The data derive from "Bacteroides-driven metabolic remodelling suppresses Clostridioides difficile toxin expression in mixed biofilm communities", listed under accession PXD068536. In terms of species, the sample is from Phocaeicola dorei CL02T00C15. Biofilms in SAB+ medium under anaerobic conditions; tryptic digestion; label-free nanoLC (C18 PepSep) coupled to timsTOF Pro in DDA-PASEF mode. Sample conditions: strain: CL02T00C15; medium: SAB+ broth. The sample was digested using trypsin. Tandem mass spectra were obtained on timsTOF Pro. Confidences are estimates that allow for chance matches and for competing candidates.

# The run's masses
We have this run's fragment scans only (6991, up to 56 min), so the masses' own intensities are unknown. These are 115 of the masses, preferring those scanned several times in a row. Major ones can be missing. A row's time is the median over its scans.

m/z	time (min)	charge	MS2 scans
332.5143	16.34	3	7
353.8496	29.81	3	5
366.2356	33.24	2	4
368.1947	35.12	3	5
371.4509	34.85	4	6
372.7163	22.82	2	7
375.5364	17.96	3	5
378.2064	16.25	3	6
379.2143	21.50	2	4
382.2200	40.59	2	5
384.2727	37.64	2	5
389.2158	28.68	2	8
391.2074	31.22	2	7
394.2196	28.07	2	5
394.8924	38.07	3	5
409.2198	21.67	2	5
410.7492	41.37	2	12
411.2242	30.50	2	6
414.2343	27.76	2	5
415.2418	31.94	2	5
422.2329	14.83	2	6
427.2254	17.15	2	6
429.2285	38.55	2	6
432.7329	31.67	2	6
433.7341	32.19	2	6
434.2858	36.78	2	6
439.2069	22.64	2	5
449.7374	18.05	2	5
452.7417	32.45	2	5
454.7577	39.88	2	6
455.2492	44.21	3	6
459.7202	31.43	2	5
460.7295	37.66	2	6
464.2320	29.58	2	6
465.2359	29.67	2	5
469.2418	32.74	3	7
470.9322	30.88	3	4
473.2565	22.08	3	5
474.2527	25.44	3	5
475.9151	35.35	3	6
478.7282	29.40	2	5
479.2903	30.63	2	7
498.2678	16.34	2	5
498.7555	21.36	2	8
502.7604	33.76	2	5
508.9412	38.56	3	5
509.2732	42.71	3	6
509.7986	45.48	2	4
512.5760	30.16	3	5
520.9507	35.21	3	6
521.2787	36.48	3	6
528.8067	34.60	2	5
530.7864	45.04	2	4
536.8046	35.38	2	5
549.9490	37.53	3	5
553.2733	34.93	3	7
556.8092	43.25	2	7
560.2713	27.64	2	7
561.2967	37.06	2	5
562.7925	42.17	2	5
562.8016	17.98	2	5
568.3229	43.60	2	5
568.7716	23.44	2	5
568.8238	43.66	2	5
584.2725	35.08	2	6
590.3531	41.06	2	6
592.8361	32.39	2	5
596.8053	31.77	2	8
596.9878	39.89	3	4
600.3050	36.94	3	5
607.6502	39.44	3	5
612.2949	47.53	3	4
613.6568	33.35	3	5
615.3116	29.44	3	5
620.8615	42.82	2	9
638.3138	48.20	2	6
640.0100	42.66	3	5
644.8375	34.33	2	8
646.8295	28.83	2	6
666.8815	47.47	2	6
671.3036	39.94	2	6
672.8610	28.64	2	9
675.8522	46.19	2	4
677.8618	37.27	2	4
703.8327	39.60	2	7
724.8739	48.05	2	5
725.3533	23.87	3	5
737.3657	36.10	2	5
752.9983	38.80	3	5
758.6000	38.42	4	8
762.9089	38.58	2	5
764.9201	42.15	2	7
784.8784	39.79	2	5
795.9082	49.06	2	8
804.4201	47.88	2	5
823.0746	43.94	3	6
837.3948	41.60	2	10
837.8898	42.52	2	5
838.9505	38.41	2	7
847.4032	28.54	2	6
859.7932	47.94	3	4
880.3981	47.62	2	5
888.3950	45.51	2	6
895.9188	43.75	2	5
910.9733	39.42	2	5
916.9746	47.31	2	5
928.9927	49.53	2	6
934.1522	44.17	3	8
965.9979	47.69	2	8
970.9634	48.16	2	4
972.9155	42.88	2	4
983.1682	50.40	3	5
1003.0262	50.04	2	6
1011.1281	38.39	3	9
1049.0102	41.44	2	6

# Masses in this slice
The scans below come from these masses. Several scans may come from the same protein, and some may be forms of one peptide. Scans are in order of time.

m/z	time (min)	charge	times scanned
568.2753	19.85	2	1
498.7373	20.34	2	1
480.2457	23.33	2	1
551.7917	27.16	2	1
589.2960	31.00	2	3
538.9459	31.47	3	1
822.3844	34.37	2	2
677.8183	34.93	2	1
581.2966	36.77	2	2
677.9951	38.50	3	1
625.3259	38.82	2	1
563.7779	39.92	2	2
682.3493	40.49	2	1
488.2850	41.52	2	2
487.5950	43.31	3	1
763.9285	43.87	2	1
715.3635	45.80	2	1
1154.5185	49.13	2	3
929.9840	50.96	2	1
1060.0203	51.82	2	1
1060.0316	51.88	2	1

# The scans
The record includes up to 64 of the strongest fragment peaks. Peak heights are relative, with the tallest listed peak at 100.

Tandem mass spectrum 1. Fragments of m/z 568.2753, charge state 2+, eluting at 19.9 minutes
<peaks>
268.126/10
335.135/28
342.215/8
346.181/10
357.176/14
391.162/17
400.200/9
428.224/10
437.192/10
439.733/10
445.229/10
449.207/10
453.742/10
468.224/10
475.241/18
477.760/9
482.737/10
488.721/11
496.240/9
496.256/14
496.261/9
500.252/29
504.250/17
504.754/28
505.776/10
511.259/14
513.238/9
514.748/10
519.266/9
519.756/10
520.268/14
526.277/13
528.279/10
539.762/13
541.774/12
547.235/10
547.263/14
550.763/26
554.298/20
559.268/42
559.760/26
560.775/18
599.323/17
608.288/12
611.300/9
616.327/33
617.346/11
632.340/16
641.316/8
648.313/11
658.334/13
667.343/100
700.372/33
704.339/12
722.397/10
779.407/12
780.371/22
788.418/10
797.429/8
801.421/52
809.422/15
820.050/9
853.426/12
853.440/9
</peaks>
Peptide call: NGYTTVTSHR 99%
Source protein: Enolase (eno, A0A5C6KHF9)
Fragment ions:
mz,ion
335.135,b3
482.737,y8^2+
500.252,y4
511.259,y9^2+
559.268,prec-H2O^2+
559.760,prec-NH3^2+
599.323,y5
700.372,y6
801.421,y7

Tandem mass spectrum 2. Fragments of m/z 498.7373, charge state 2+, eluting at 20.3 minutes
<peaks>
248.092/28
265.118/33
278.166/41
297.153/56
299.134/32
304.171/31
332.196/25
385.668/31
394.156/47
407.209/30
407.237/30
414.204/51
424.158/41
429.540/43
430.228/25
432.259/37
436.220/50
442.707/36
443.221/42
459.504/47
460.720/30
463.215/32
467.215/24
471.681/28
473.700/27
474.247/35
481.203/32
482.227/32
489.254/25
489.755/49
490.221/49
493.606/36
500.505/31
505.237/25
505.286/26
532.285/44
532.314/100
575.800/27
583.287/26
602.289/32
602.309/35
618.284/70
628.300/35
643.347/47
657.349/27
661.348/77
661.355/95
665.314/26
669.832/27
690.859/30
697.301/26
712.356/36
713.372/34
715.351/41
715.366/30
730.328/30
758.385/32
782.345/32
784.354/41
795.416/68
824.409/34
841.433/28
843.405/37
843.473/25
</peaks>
Peptide call: GDYETVGQK 90%
Source protein: Galactokinase (galK, A0A5C6KQR1)
Fragment ions:
mz,ion
332.196,y3
490.221,prec-NH3^2+
532.314,y5
643.347,y6-H2O
661.348,y6
824.409,y7

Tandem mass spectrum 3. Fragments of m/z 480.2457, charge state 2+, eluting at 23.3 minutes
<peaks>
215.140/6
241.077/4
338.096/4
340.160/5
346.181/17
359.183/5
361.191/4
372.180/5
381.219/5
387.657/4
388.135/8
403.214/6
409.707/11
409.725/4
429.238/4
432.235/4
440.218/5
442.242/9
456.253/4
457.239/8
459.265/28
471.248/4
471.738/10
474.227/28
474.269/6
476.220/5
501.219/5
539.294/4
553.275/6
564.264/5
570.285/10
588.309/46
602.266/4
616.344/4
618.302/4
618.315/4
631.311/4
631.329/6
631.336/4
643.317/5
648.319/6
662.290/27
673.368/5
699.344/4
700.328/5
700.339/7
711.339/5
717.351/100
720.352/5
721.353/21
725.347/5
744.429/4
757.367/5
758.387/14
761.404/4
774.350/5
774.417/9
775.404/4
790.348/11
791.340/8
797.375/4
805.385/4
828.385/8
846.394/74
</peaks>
Peptide call: IEEELGNR 99%
Source protein: Enolase (eno, A0A5C6KHF9)
Fragment ions:
mz,ion
215.140,a2
346.181,y3
359.183,y6^2+
372.180,b3
388.135,int(EEE)
442.242,y4-NH3
459.265,y4
501.219,b4
588.309,y5
699.344,y6-H2O
700.328,y6-NH3
717.351,y6
828.385,y7-H2O
846.394,y7

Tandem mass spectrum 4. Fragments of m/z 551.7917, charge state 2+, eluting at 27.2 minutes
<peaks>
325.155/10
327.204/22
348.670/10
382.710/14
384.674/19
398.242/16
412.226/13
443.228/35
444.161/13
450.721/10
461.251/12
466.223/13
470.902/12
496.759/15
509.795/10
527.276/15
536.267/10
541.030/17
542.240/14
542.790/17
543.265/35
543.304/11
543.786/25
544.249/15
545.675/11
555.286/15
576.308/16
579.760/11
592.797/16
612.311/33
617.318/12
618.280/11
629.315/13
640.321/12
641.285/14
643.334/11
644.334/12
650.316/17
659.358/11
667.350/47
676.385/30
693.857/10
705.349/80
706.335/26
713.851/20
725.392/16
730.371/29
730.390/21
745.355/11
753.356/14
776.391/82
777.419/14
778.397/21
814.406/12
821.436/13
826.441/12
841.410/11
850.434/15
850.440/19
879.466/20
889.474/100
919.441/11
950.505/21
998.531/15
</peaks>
Peptide call: NVLAESGGVTR 90%
Source protein: Uncharacterized protein (FSA04_07710, A0A4R4H769)
Fragment ions:
mz,ion
327.204,b3
398.242,b4
527.276,b5
542.790,prec-H2O^2+
576.308,y6
705.349,y7
776.391,y8
889.474,y9

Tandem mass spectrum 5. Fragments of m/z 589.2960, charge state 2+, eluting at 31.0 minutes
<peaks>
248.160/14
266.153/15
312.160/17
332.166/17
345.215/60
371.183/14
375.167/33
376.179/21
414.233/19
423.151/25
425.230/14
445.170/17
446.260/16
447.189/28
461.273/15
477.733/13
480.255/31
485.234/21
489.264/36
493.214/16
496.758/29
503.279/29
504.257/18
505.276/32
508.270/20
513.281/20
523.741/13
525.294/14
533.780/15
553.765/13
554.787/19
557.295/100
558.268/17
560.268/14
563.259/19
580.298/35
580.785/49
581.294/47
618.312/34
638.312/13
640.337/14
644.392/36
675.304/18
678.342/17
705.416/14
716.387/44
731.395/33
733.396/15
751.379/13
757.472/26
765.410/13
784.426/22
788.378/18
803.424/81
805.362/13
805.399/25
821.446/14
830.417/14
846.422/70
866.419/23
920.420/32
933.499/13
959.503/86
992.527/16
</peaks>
Peptide call: AM(+15.99)LDLDGTPTK 99%
Source protein: Enolase (eno, A0A5C6KHF9)
Fragment ions:
mz,ion
248.160,y2
332.166,b3
345.215,y3
446.260,y4
447.189,b4
480.255,y9^2+
503.279,y5
553.765,y10^2+
557.295,prec-CH4SO^2+
560.268,b5
580.785,prec-NH3^2+
618.312,y6
675.304,b6
731.395,y7
846.422,y8
866.419,b9-CH4SO
959.503,y9

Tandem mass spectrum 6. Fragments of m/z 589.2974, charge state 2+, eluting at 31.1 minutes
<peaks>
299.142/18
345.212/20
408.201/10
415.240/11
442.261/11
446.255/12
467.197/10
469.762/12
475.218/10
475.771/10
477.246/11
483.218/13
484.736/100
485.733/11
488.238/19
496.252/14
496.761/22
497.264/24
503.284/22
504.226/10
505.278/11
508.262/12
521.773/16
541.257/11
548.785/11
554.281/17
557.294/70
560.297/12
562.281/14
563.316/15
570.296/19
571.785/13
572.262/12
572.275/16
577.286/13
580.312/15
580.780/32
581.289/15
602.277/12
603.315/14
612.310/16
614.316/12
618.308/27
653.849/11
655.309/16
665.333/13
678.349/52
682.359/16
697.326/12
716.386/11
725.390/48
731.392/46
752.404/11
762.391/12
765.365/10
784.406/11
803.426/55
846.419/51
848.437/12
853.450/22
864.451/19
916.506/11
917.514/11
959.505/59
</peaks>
Same precursor as scan 5 and at about the same time. Recurring here: that scan's y3, y4, y5, y6, y7, y8 and y9.
Peptide call: AM(+15.99)LDLDGTPTK 99%
Source protein: Enolase (eno, A0A5C6KHF9)
Fragment ions:
mz,ion
345.212,y3
446.255,y4
503.284,y5
557.294,prec-CH4SO^2+
580.780,prec-NH3^2+
618.308,y6
731.392,y7
846.419,y8
959.505,y9

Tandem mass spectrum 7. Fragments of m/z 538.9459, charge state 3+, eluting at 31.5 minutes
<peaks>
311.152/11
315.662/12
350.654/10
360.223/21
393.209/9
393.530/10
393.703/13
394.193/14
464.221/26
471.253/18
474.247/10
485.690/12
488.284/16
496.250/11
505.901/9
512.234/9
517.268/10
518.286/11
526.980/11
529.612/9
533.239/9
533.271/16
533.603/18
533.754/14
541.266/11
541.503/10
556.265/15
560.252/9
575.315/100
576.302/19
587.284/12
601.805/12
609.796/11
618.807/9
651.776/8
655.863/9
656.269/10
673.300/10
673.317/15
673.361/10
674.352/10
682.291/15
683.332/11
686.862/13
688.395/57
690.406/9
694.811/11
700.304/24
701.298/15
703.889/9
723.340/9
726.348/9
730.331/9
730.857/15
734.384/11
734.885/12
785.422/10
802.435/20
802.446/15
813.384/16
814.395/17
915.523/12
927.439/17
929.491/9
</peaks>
Peptide call: FAEHSQLNLSQVNK 99%
Source protein: Isoleucine--tRNA ligase (ileS, A0AAE4LQR0)
Fragment ions:
mz,ion
350.654,b6^2+
360.223,y3
393.209,y7-NH3^2+
464.221,b8^2+
471.253,y4-NH3
488.284,y4
533.271,prec-NH3^3+
533.603,prec-NH3^3+ 13C
575.315,y5
682.291,b6-H2O
688.395,y6
700.304,b6
726.348,b13-NH3^2+
734.384,y13^2+
734.885,y13^2+ 13C
785.422,y7-NH3
802.446,y7
813.384,b7
814.395,b7 13C
915.523,y8
927.439,b8

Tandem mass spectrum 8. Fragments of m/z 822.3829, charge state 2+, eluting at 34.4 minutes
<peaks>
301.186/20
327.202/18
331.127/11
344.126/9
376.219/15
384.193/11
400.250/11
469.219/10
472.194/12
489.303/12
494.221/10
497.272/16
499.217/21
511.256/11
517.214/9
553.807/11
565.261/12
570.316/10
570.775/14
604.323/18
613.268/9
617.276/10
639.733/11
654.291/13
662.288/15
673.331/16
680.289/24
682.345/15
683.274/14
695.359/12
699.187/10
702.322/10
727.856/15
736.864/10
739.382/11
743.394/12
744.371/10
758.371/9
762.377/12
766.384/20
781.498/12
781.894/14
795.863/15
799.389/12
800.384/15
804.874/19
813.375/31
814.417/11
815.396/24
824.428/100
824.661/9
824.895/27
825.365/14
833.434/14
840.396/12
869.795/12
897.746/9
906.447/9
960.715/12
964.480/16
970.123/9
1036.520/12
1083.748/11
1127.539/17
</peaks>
Peptide call: GDGTSVYMTQDIGTAK 90%
Source protein: Arginine--tRNA ligase (argS, A0A4R4G9H1)
Fragment ions:
mz,ion
301.186,y3-H2O
331.127,b4
376.219,y4
489.303,y5
499.217,b6-H2O
604.323,y6
680.289,b7
813.375,prec-H2O^2+
833.434,y8
964.480,y9
1127.539,y10

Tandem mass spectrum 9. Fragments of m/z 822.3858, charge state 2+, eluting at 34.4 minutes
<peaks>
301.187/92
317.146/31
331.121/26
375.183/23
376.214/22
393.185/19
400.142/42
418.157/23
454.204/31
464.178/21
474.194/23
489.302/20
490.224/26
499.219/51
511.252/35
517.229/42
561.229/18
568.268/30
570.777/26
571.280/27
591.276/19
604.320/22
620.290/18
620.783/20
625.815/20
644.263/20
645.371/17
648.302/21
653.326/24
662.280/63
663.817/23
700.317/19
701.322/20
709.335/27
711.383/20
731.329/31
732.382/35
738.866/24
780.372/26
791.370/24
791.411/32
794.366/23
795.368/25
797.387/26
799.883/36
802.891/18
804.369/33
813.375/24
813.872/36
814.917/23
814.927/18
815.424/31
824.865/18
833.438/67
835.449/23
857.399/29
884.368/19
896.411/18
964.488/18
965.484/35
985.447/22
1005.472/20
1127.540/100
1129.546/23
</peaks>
Same precursor as scan 8 and at about the same time. Recurring here: scan 8's b4, y4, y5, y6, y8, y9 and y10.
Peptide call: GDGTSVYMTQDIGTAK 99%
Source protein: Arginine--tRNA ligase (argS, A0A4R4G9H1)
Fragment ions:
mz,ion
301.187,y3-H2O
331.121,b4
376.214,y4
400.142,b5-H2O
418.157,b5
489.302,y5
499.219,b6-H2O
517.229,b6
604.320,y6
662.280,b7-H2O
732.382,y7
813.375,prec-H2O^2+
813.872,prec-NH3^2+
815.424,y8-H2O
833.438,y8
964.488,y9
1127.540,y10

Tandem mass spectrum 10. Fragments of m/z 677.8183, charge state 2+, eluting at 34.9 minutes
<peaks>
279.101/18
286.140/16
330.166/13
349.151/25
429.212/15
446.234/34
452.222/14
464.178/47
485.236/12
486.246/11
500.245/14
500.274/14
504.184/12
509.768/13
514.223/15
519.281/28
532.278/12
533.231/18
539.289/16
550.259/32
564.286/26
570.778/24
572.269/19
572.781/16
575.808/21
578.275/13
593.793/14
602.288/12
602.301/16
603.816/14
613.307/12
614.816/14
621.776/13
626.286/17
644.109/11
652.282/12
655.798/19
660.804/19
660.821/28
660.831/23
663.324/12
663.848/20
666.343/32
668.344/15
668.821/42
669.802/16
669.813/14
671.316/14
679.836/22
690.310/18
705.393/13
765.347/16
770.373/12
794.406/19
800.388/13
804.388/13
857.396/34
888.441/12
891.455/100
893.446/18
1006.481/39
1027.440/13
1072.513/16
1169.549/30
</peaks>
Peptide call: NAYDPQFTVDGK 99%
Source protein: Isoleucine--tRNA ligase (ileS, A0AAE4LQR0)
Fragment ions:
mz,ion
349.151,b3
446.234,y8^2+
464.178,b4
519.281,y5
666.343,y6
668.821,prec-H2O^2+
794.406,y7
891.455,y8
1006.481,y9
1169.549,y10

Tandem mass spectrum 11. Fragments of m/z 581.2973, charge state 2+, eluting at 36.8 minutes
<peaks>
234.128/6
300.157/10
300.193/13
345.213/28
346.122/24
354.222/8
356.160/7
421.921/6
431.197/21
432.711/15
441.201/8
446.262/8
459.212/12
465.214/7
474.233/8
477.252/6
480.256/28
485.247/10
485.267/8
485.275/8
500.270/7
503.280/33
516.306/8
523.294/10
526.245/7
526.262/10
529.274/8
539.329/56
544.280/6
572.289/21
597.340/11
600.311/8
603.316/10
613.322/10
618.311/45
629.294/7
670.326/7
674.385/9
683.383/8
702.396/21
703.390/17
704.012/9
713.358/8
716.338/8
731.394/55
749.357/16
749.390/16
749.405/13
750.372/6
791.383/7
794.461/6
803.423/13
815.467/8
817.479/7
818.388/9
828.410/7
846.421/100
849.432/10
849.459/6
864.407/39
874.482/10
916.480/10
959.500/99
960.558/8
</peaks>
Compared with scan 5, the neutral mass is about 16.00 Da lighter. Shared peaks include that scan's y3, y4, y5, y6, y7, y8, y9 and y9^2+. Moved by the same mass: that scan's b4 to 431.197, b5 to 544.280.
Peptide call: AMLDLDGTPTK 99%
Source protein: Enolase (eno, A0A5C6KHF9)
Fragment ions:
mz,ion
300.157,int(TPT)
345.213,y3
431.197,b4
446.262,y4
480.256,y9^2+
485.275,y5-H2O
503.280,y5
544.280,b5
572.289,prec-H2O^2+
618.311,y6
731.394,y7
828.410,y8-H2O
846.421,y8
959.500,y9

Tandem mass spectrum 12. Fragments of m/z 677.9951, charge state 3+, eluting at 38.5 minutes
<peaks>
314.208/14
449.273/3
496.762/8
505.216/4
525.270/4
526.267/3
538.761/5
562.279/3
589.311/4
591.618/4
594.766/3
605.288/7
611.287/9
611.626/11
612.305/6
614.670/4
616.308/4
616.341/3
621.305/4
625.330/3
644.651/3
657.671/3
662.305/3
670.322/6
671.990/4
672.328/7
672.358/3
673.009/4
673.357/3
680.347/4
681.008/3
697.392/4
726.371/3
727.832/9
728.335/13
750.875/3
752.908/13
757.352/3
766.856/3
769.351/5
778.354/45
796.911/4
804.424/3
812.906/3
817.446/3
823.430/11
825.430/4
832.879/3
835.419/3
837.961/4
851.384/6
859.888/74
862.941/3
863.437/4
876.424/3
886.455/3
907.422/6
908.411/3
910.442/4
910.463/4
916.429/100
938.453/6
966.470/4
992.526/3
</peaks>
Peptide call: TVIYTDYTHDPTSSLYR 99%
Source protein: Clostripain-related cysteine peptidase (RVH45_04205, A0AAE4LSF3)
Fragment ions:
mz,ion
314.208,b3
538.761,b9-H2O^2+
611.287,y15^3+
611.626,y15^3+ 13C
625.330,y5
670.322,y11^2+
671.990,prec-H2O^3+
672.328,prec-H2O^3+ 13C
726.371,y6
727.832,y12^2+
728.335,y12^2+ 13C
769.351,y13-H2O^2+
778.354,y13^2+
823.430,y7
859.888,y14^2+
907.422,y15-H2O^2+
916.429,y15^2+
938.453,y8

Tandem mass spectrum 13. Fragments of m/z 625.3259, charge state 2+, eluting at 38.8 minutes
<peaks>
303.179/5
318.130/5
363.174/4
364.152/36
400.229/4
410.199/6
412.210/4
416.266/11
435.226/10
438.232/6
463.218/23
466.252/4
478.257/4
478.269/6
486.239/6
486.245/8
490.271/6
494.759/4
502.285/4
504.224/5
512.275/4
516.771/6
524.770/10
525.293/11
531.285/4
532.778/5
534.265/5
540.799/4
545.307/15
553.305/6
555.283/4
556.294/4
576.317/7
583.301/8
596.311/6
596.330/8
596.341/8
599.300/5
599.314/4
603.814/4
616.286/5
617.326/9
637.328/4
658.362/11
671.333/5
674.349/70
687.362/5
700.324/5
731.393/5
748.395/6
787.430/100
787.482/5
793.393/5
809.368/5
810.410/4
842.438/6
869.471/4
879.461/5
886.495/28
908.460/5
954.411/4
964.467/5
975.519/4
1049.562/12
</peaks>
Peptide call: AEYVIEEIQR 99%
Source protein: Galactokinase (galK, A0A5C6KQR1)
Fragment ions:
mz,ion
303.179,y2
364.152,b3
416.266,y3
435.226,a4
463.218,b4
516.771,y8-NH3^2+
525.293,y8^2+
545.307,y4
674.349,y5
787.430,y6
869.471,y7-NH3
886.495,y7
1049.562,y8

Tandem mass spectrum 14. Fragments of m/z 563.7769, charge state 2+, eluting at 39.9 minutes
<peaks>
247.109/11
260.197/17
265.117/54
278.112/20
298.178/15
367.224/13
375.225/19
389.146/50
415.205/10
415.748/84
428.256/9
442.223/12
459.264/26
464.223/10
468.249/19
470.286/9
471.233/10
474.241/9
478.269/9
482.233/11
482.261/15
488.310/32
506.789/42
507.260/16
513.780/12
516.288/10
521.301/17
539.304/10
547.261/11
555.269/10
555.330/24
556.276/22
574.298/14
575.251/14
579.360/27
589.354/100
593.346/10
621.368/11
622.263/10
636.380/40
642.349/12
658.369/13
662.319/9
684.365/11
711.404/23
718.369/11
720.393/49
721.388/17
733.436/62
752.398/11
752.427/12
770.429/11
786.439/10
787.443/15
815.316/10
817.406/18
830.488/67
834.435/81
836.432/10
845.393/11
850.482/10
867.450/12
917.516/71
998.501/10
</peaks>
Peptide call: EYNMTIDLK 99%
Source protein: DUF4249 domain-containing protein (QNN11_19110, A0AA95HLX9)
Fragment ions:
mz,ion
260.197,y2
265.117,a2
375.225,y3
389.146,b3-H2O
488.310,y4
555.269,prec-NH3^2+
589.354,y5
720.393,y6
817.406,y7-NH3
834.435,y7

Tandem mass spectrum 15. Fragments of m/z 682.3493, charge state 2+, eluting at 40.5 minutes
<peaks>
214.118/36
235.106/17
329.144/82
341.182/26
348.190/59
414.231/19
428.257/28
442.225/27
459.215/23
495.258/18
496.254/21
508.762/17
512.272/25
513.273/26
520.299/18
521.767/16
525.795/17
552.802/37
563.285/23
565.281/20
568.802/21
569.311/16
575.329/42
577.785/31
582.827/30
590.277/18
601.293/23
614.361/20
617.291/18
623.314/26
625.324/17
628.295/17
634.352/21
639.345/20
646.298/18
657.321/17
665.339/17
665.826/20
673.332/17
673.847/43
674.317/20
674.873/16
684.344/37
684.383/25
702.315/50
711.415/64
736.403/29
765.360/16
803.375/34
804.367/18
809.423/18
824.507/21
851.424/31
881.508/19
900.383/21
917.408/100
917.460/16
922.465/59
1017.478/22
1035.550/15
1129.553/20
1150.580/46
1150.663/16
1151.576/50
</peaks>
Peptide call: NVDIADLQQYGK 99%
Source protein: Clostripain-related cysteine peptidase (RVH45_04205, A0AAE4LSF3)
Fragment ions:
mz,ion
214.118,b2
329.144,b3
442.225,b4
495.258,y4
513.273,b5
623.314,y5
625.324,y11^2+
628.295,b6
673.332,prec-H2O^2+
736.403,y6
851.424,y7
922.465,y8
1035.550,y9
1150.580,y10
1151.576,y10 13C

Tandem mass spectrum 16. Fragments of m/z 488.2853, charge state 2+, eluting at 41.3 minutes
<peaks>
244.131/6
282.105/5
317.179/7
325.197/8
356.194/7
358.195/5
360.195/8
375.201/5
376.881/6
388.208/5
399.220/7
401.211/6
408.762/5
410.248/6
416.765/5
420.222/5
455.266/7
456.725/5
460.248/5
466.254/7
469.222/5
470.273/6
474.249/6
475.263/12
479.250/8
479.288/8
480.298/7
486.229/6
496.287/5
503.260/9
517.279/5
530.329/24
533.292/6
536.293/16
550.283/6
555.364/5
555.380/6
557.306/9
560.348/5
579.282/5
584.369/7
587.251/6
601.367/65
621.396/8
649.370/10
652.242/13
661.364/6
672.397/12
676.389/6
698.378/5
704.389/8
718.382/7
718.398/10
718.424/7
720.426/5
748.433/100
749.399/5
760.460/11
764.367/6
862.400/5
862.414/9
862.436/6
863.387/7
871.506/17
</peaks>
Peptide call: NLFAGNLVK 95%
Source protein: Lipopolysaccharide biosynthesis protein RfbH (rfbH, A0A5M5ZQF7)
Fragment ions:
mz,ion
356.194,int(AGNL)
375.201,b3
475.263,a5
486.229,b5-NH3
503.260,b5
530.329,y5
601.367,y6
748.433,y7

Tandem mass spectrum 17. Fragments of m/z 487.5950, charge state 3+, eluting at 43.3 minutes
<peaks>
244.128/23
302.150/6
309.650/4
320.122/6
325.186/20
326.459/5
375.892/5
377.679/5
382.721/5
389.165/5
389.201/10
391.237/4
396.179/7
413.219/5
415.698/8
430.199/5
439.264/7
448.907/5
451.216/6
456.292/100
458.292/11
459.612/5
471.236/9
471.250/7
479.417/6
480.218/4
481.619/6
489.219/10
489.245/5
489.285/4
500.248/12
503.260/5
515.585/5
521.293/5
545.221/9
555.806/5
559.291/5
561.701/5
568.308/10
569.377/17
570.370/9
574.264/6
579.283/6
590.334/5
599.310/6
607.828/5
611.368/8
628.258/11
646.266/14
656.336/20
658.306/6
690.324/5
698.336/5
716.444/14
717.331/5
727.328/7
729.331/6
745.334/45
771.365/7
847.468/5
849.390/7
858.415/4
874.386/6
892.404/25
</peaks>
Peptide call: KEGDDTVFIPALR 99%
Source protein: ATP-binding protein (F2Z07_23755, A0A6L3IKD4)
Fragment ions:
mz,ion
439.264,y4-NH3
456.292,y4
545.221,b5
569.377,y5
628.258,b6-H2O
646.266,b6
716.444,y6
727.328,b7-H2O
745.334,b7
874.386,b8-H2O
892.404,b8

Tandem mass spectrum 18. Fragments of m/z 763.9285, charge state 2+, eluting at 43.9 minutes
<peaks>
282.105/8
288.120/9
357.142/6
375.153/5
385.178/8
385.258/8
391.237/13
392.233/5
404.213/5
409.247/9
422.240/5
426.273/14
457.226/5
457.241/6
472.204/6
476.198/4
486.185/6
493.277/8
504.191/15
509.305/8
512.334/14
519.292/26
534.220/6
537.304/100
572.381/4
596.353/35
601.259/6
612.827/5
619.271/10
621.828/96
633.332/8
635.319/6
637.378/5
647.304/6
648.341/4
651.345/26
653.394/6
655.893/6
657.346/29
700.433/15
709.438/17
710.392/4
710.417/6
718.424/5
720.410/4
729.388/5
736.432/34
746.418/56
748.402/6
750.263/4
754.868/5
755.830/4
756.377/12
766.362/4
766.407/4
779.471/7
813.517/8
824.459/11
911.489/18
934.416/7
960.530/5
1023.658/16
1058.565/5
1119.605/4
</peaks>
Peptide call: DTTGEPIIGANVIVK 90%
Source protein: TonB-dependent receptor (F2Y61_09525, A0A5M5ZWF9)
Fragment ions:
mz,ion
357.142,b4-H2O
375.153,b4
476.198,a5
486.185,b5-H2O
504.191,b5
512.334,y10^2+
572.381,y5
596.353,y12-H2O^2+
655.893,y13^2+
700.433,y7
813.517,y8
1023.658,y10

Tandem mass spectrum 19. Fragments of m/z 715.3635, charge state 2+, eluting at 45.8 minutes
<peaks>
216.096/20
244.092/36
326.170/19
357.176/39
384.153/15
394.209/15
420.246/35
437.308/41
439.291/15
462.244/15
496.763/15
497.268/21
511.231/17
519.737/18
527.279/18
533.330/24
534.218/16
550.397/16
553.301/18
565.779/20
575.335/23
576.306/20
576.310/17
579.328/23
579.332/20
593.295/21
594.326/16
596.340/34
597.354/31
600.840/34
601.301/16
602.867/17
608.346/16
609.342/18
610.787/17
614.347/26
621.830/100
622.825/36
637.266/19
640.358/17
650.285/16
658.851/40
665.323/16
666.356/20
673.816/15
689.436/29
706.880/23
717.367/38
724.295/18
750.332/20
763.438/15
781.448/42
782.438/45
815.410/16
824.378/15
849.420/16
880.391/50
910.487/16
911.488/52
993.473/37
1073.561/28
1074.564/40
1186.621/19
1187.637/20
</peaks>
Peptide call: NELYETFITTAK 99%
Source protein: Galactokinase (galK, A0A5C6KQR1)
Fragment ions:
mz,ion
216.096,a2
244.092,b2
357.176,b3
420.246,y4
533.330,y5
750.332,b6
763.438,y7-H2O
781.448,y7
910.487,y8
1073.561,y9
1186.621,y10

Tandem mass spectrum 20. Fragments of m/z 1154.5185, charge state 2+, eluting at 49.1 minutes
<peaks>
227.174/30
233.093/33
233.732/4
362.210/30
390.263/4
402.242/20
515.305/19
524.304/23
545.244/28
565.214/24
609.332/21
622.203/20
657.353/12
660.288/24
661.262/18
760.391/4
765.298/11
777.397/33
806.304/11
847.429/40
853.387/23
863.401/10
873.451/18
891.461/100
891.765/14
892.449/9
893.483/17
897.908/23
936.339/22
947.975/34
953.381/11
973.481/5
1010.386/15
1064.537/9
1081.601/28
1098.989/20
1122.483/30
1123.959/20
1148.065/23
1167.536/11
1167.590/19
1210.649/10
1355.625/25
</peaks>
Peptide call: IDGDNYSGMGMYIPNSFTTPK 90%
Source protein: Clostripain-related cysteine peptidase (RVH45_04205, A0AAE4LSF3)
Fragment ions:
mz,ion
765.298,b7
873.451,y8-H2O
891.461,y8
936.339,b9-NH3
953.381,b9
1010.386,b10
1167.590,y10

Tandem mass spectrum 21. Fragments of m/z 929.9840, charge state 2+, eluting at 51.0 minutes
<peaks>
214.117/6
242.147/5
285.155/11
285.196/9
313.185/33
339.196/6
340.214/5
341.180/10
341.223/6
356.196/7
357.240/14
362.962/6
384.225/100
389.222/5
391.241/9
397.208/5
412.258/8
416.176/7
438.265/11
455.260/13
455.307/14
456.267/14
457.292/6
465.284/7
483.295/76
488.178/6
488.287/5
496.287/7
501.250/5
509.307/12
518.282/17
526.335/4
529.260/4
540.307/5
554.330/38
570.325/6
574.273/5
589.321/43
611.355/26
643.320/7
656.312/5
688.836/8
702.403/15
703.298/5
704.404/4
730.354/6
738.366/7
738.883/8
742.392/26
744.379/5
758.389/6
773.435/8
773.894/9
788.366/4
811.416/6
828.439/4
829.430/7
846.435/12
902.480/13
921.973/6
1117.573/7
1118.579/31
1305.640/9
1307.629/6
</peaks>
Peptide call: AVAAAVAGMSQEAIAELEK 99%
Source protein: Isoleucine--tRNA ligase (ileS, A0AAE4LQR0)
Fragment ions:
mz,ion
214.117,int(AAA)
242.147,b3
313.185,b4
384.225,b5
416.176,int(SQEA)
465.284,b6-H2O
483.295,b6
501.250,y4-NH3
518.282,y4
526.335,a7
554.330,b7
589.321,y5
611.355,b8
688.836,y13^2+
702.403,y6
738.366,y14^2+
742.392,b9
773.435,y7
773.894,y15^2+
811.416,b10-H2O
829.430,b10
902.480,y8
1117.573,y10
1305.640,y12

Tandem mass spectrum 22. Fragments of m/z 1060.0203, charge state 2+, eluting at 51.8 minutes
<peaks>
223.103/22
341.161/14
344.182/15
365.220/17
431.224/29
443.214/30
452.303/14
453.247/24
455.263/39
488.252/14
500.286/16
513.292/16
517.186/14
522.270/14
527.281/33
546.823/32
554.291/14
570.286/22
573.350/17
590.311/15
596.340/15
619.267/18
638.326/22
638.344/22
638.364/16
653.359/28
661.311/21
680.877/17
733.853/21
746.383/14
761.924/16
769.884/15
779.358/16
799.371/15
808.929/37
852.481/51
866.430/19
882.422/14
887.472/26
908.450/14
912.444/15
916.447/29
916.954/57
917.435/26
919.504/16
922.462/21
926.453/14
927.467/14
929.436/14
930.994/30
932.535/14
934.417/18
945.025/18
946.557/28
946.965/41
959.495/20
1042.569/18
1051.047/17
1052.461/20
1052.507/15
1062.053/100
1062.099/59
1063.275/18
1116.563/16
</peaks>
Peptide call: LGNAVDPFGAIEQYGSDPLR 60%
Source protein: Isoleucine--tRNA ligase (ileS, A0AAE4LQR0), if the peptide is right
Fragment ions:
mz,ion
455.263,b5
500.286,y4
570.286,b6
882.422,y16^2+
917.435,y8-H2O

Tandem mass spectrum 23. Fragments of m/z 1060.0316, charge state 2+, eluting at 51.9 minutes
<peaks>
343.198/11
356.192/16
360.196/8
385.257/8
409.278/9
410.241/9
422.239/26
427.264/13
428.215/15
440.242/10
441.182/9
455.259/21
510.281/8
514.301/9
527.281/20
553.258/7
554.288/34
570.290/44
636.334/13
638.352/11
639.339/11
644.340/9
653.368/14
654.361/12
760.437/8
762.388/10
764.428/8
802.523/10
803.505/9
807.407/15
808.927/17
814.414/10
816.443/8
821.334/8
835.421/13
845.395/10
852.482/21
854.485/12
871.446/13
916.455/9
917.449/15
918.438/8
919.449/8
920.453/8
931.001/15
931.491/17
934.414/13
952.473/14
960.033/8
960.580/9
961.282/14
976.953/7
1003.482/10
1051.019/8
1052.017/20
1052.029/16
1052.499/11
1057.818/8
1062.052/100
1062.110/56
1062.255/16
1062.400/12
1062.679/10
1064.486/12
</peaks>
Peptide call: LGNAVDPFGAIEQYGSDPLR 99%
Source protein: Isoleucine--tRNA ligase (ileS, A0AAE4LQR0)
Fragment ions:
mz,ion
356.192,b4
385.257,y3
455.259,b5
553.258,b6-NH3
570.290,b6
644.340,y6
807.407,y7
814.414,b8
871.446,b9
917.449,y8-H2O
918.438,y8-NH3
919.449,y8-NH3 13C
920.453,y8-NH3 13C2
1003.482,y19^2+
1051.019,prec-H2O^2+
1064.486,y9

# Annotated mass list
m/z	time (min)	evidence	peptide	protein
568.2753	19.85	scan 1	NGYTTVTSHR	eno
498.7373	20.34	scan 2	GDYETVGQK	galK
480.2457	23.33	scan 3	IEEELGNR	eno
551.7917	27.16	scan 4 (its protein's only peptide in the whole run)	NVLAESGGVTR	Uncharacterized protein (A0A4R4H769) (rests on one peptide)
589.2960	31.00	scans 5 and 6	AM(+15.99)LDLDGTPTK	eno
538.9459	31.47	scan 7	FAEHSQLNLSQVNK	ileS
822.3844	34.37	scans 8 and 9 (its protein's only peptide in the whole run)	GDGTSVYMTQDIGTAK	argS (rests on one peptide)
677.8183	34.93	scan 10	NAYDPQFTVDGK	ileS
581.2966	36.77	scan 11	AMLDLDGTPTK	eno
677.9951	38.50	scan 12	TVIYTDYTHDPTSSLYR	Clostripain-related cysteine peptidase (A0AAE4LSF3)
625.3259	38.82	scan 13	AEYVIEEIQR	galK
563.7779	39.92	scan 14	EYNMTIDLK	DUF4249 domain-containing protein (A0AA95HLX9)
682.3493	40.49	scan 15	NVDIADLQQYGK	Clostripain-related cysteine peptidase (A0AAE4LSF3)
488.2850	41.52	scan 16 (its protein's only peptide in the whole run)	NLFAGNLVK	rfbH (rests on one peptide)
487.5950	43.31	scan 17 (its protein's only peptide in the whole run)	KEGDDTVFIPALR	ATP-binding protein (A0A6L3IKD4) (rests on one peptide)
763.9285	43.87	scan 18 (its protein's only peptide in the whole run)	DTTGEPIIGANVIVK	TonB-dependent receptor (A0A5M5ZWF9) (rests on one peptide)
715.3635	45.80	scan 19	NELYETFITTAK	galK
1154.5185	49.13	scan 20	IDGDNYSGMGMYIPNSFTTPK	Clostripain-related cysteine peptidase (A0AAE4LSF3)
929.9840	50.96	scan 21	AVAAAVAGMSQEAIAELEK	ileS
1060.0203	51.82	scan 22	LGNAVDPFGAIEQYGSDPLR (uncertain)	ileS, if the peptide is right
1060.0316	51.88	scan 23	LGNAVDPFGAIEQYGSDPLR	ileS

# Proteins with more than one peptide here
- Scans 1, 3, 5, 6 and 11: 3 peptides of Enolase (eno, A0A5C6KHF9). These scans cover residues 92-102, 360-369 and 410-417 of its 431 residues.
- Scans 2, 13 and 19: 3 peptides of Galactokinase (galK, A0A5C6KQR1). These scans cover residues 268-277, 288-296 and 347-358 of its 384 residues.
- Scans 7, 10, 21 and 23: 4 peptides of Isoleucine--tRNA ligase (ileS, A0AAE4LQR0). These scans cover residues 5-18, 433-444, 715-734 and 1010-1028 of its 1162 residues. Scan 22 may belong here too.
- Scans 12, 15 and 20: 3 peptides of Clostripain-related cysteine peptidase (RVH45_04205, A0AAE4LSF3). These scans cover residues 308-319 and 354-391 of its 420 residues.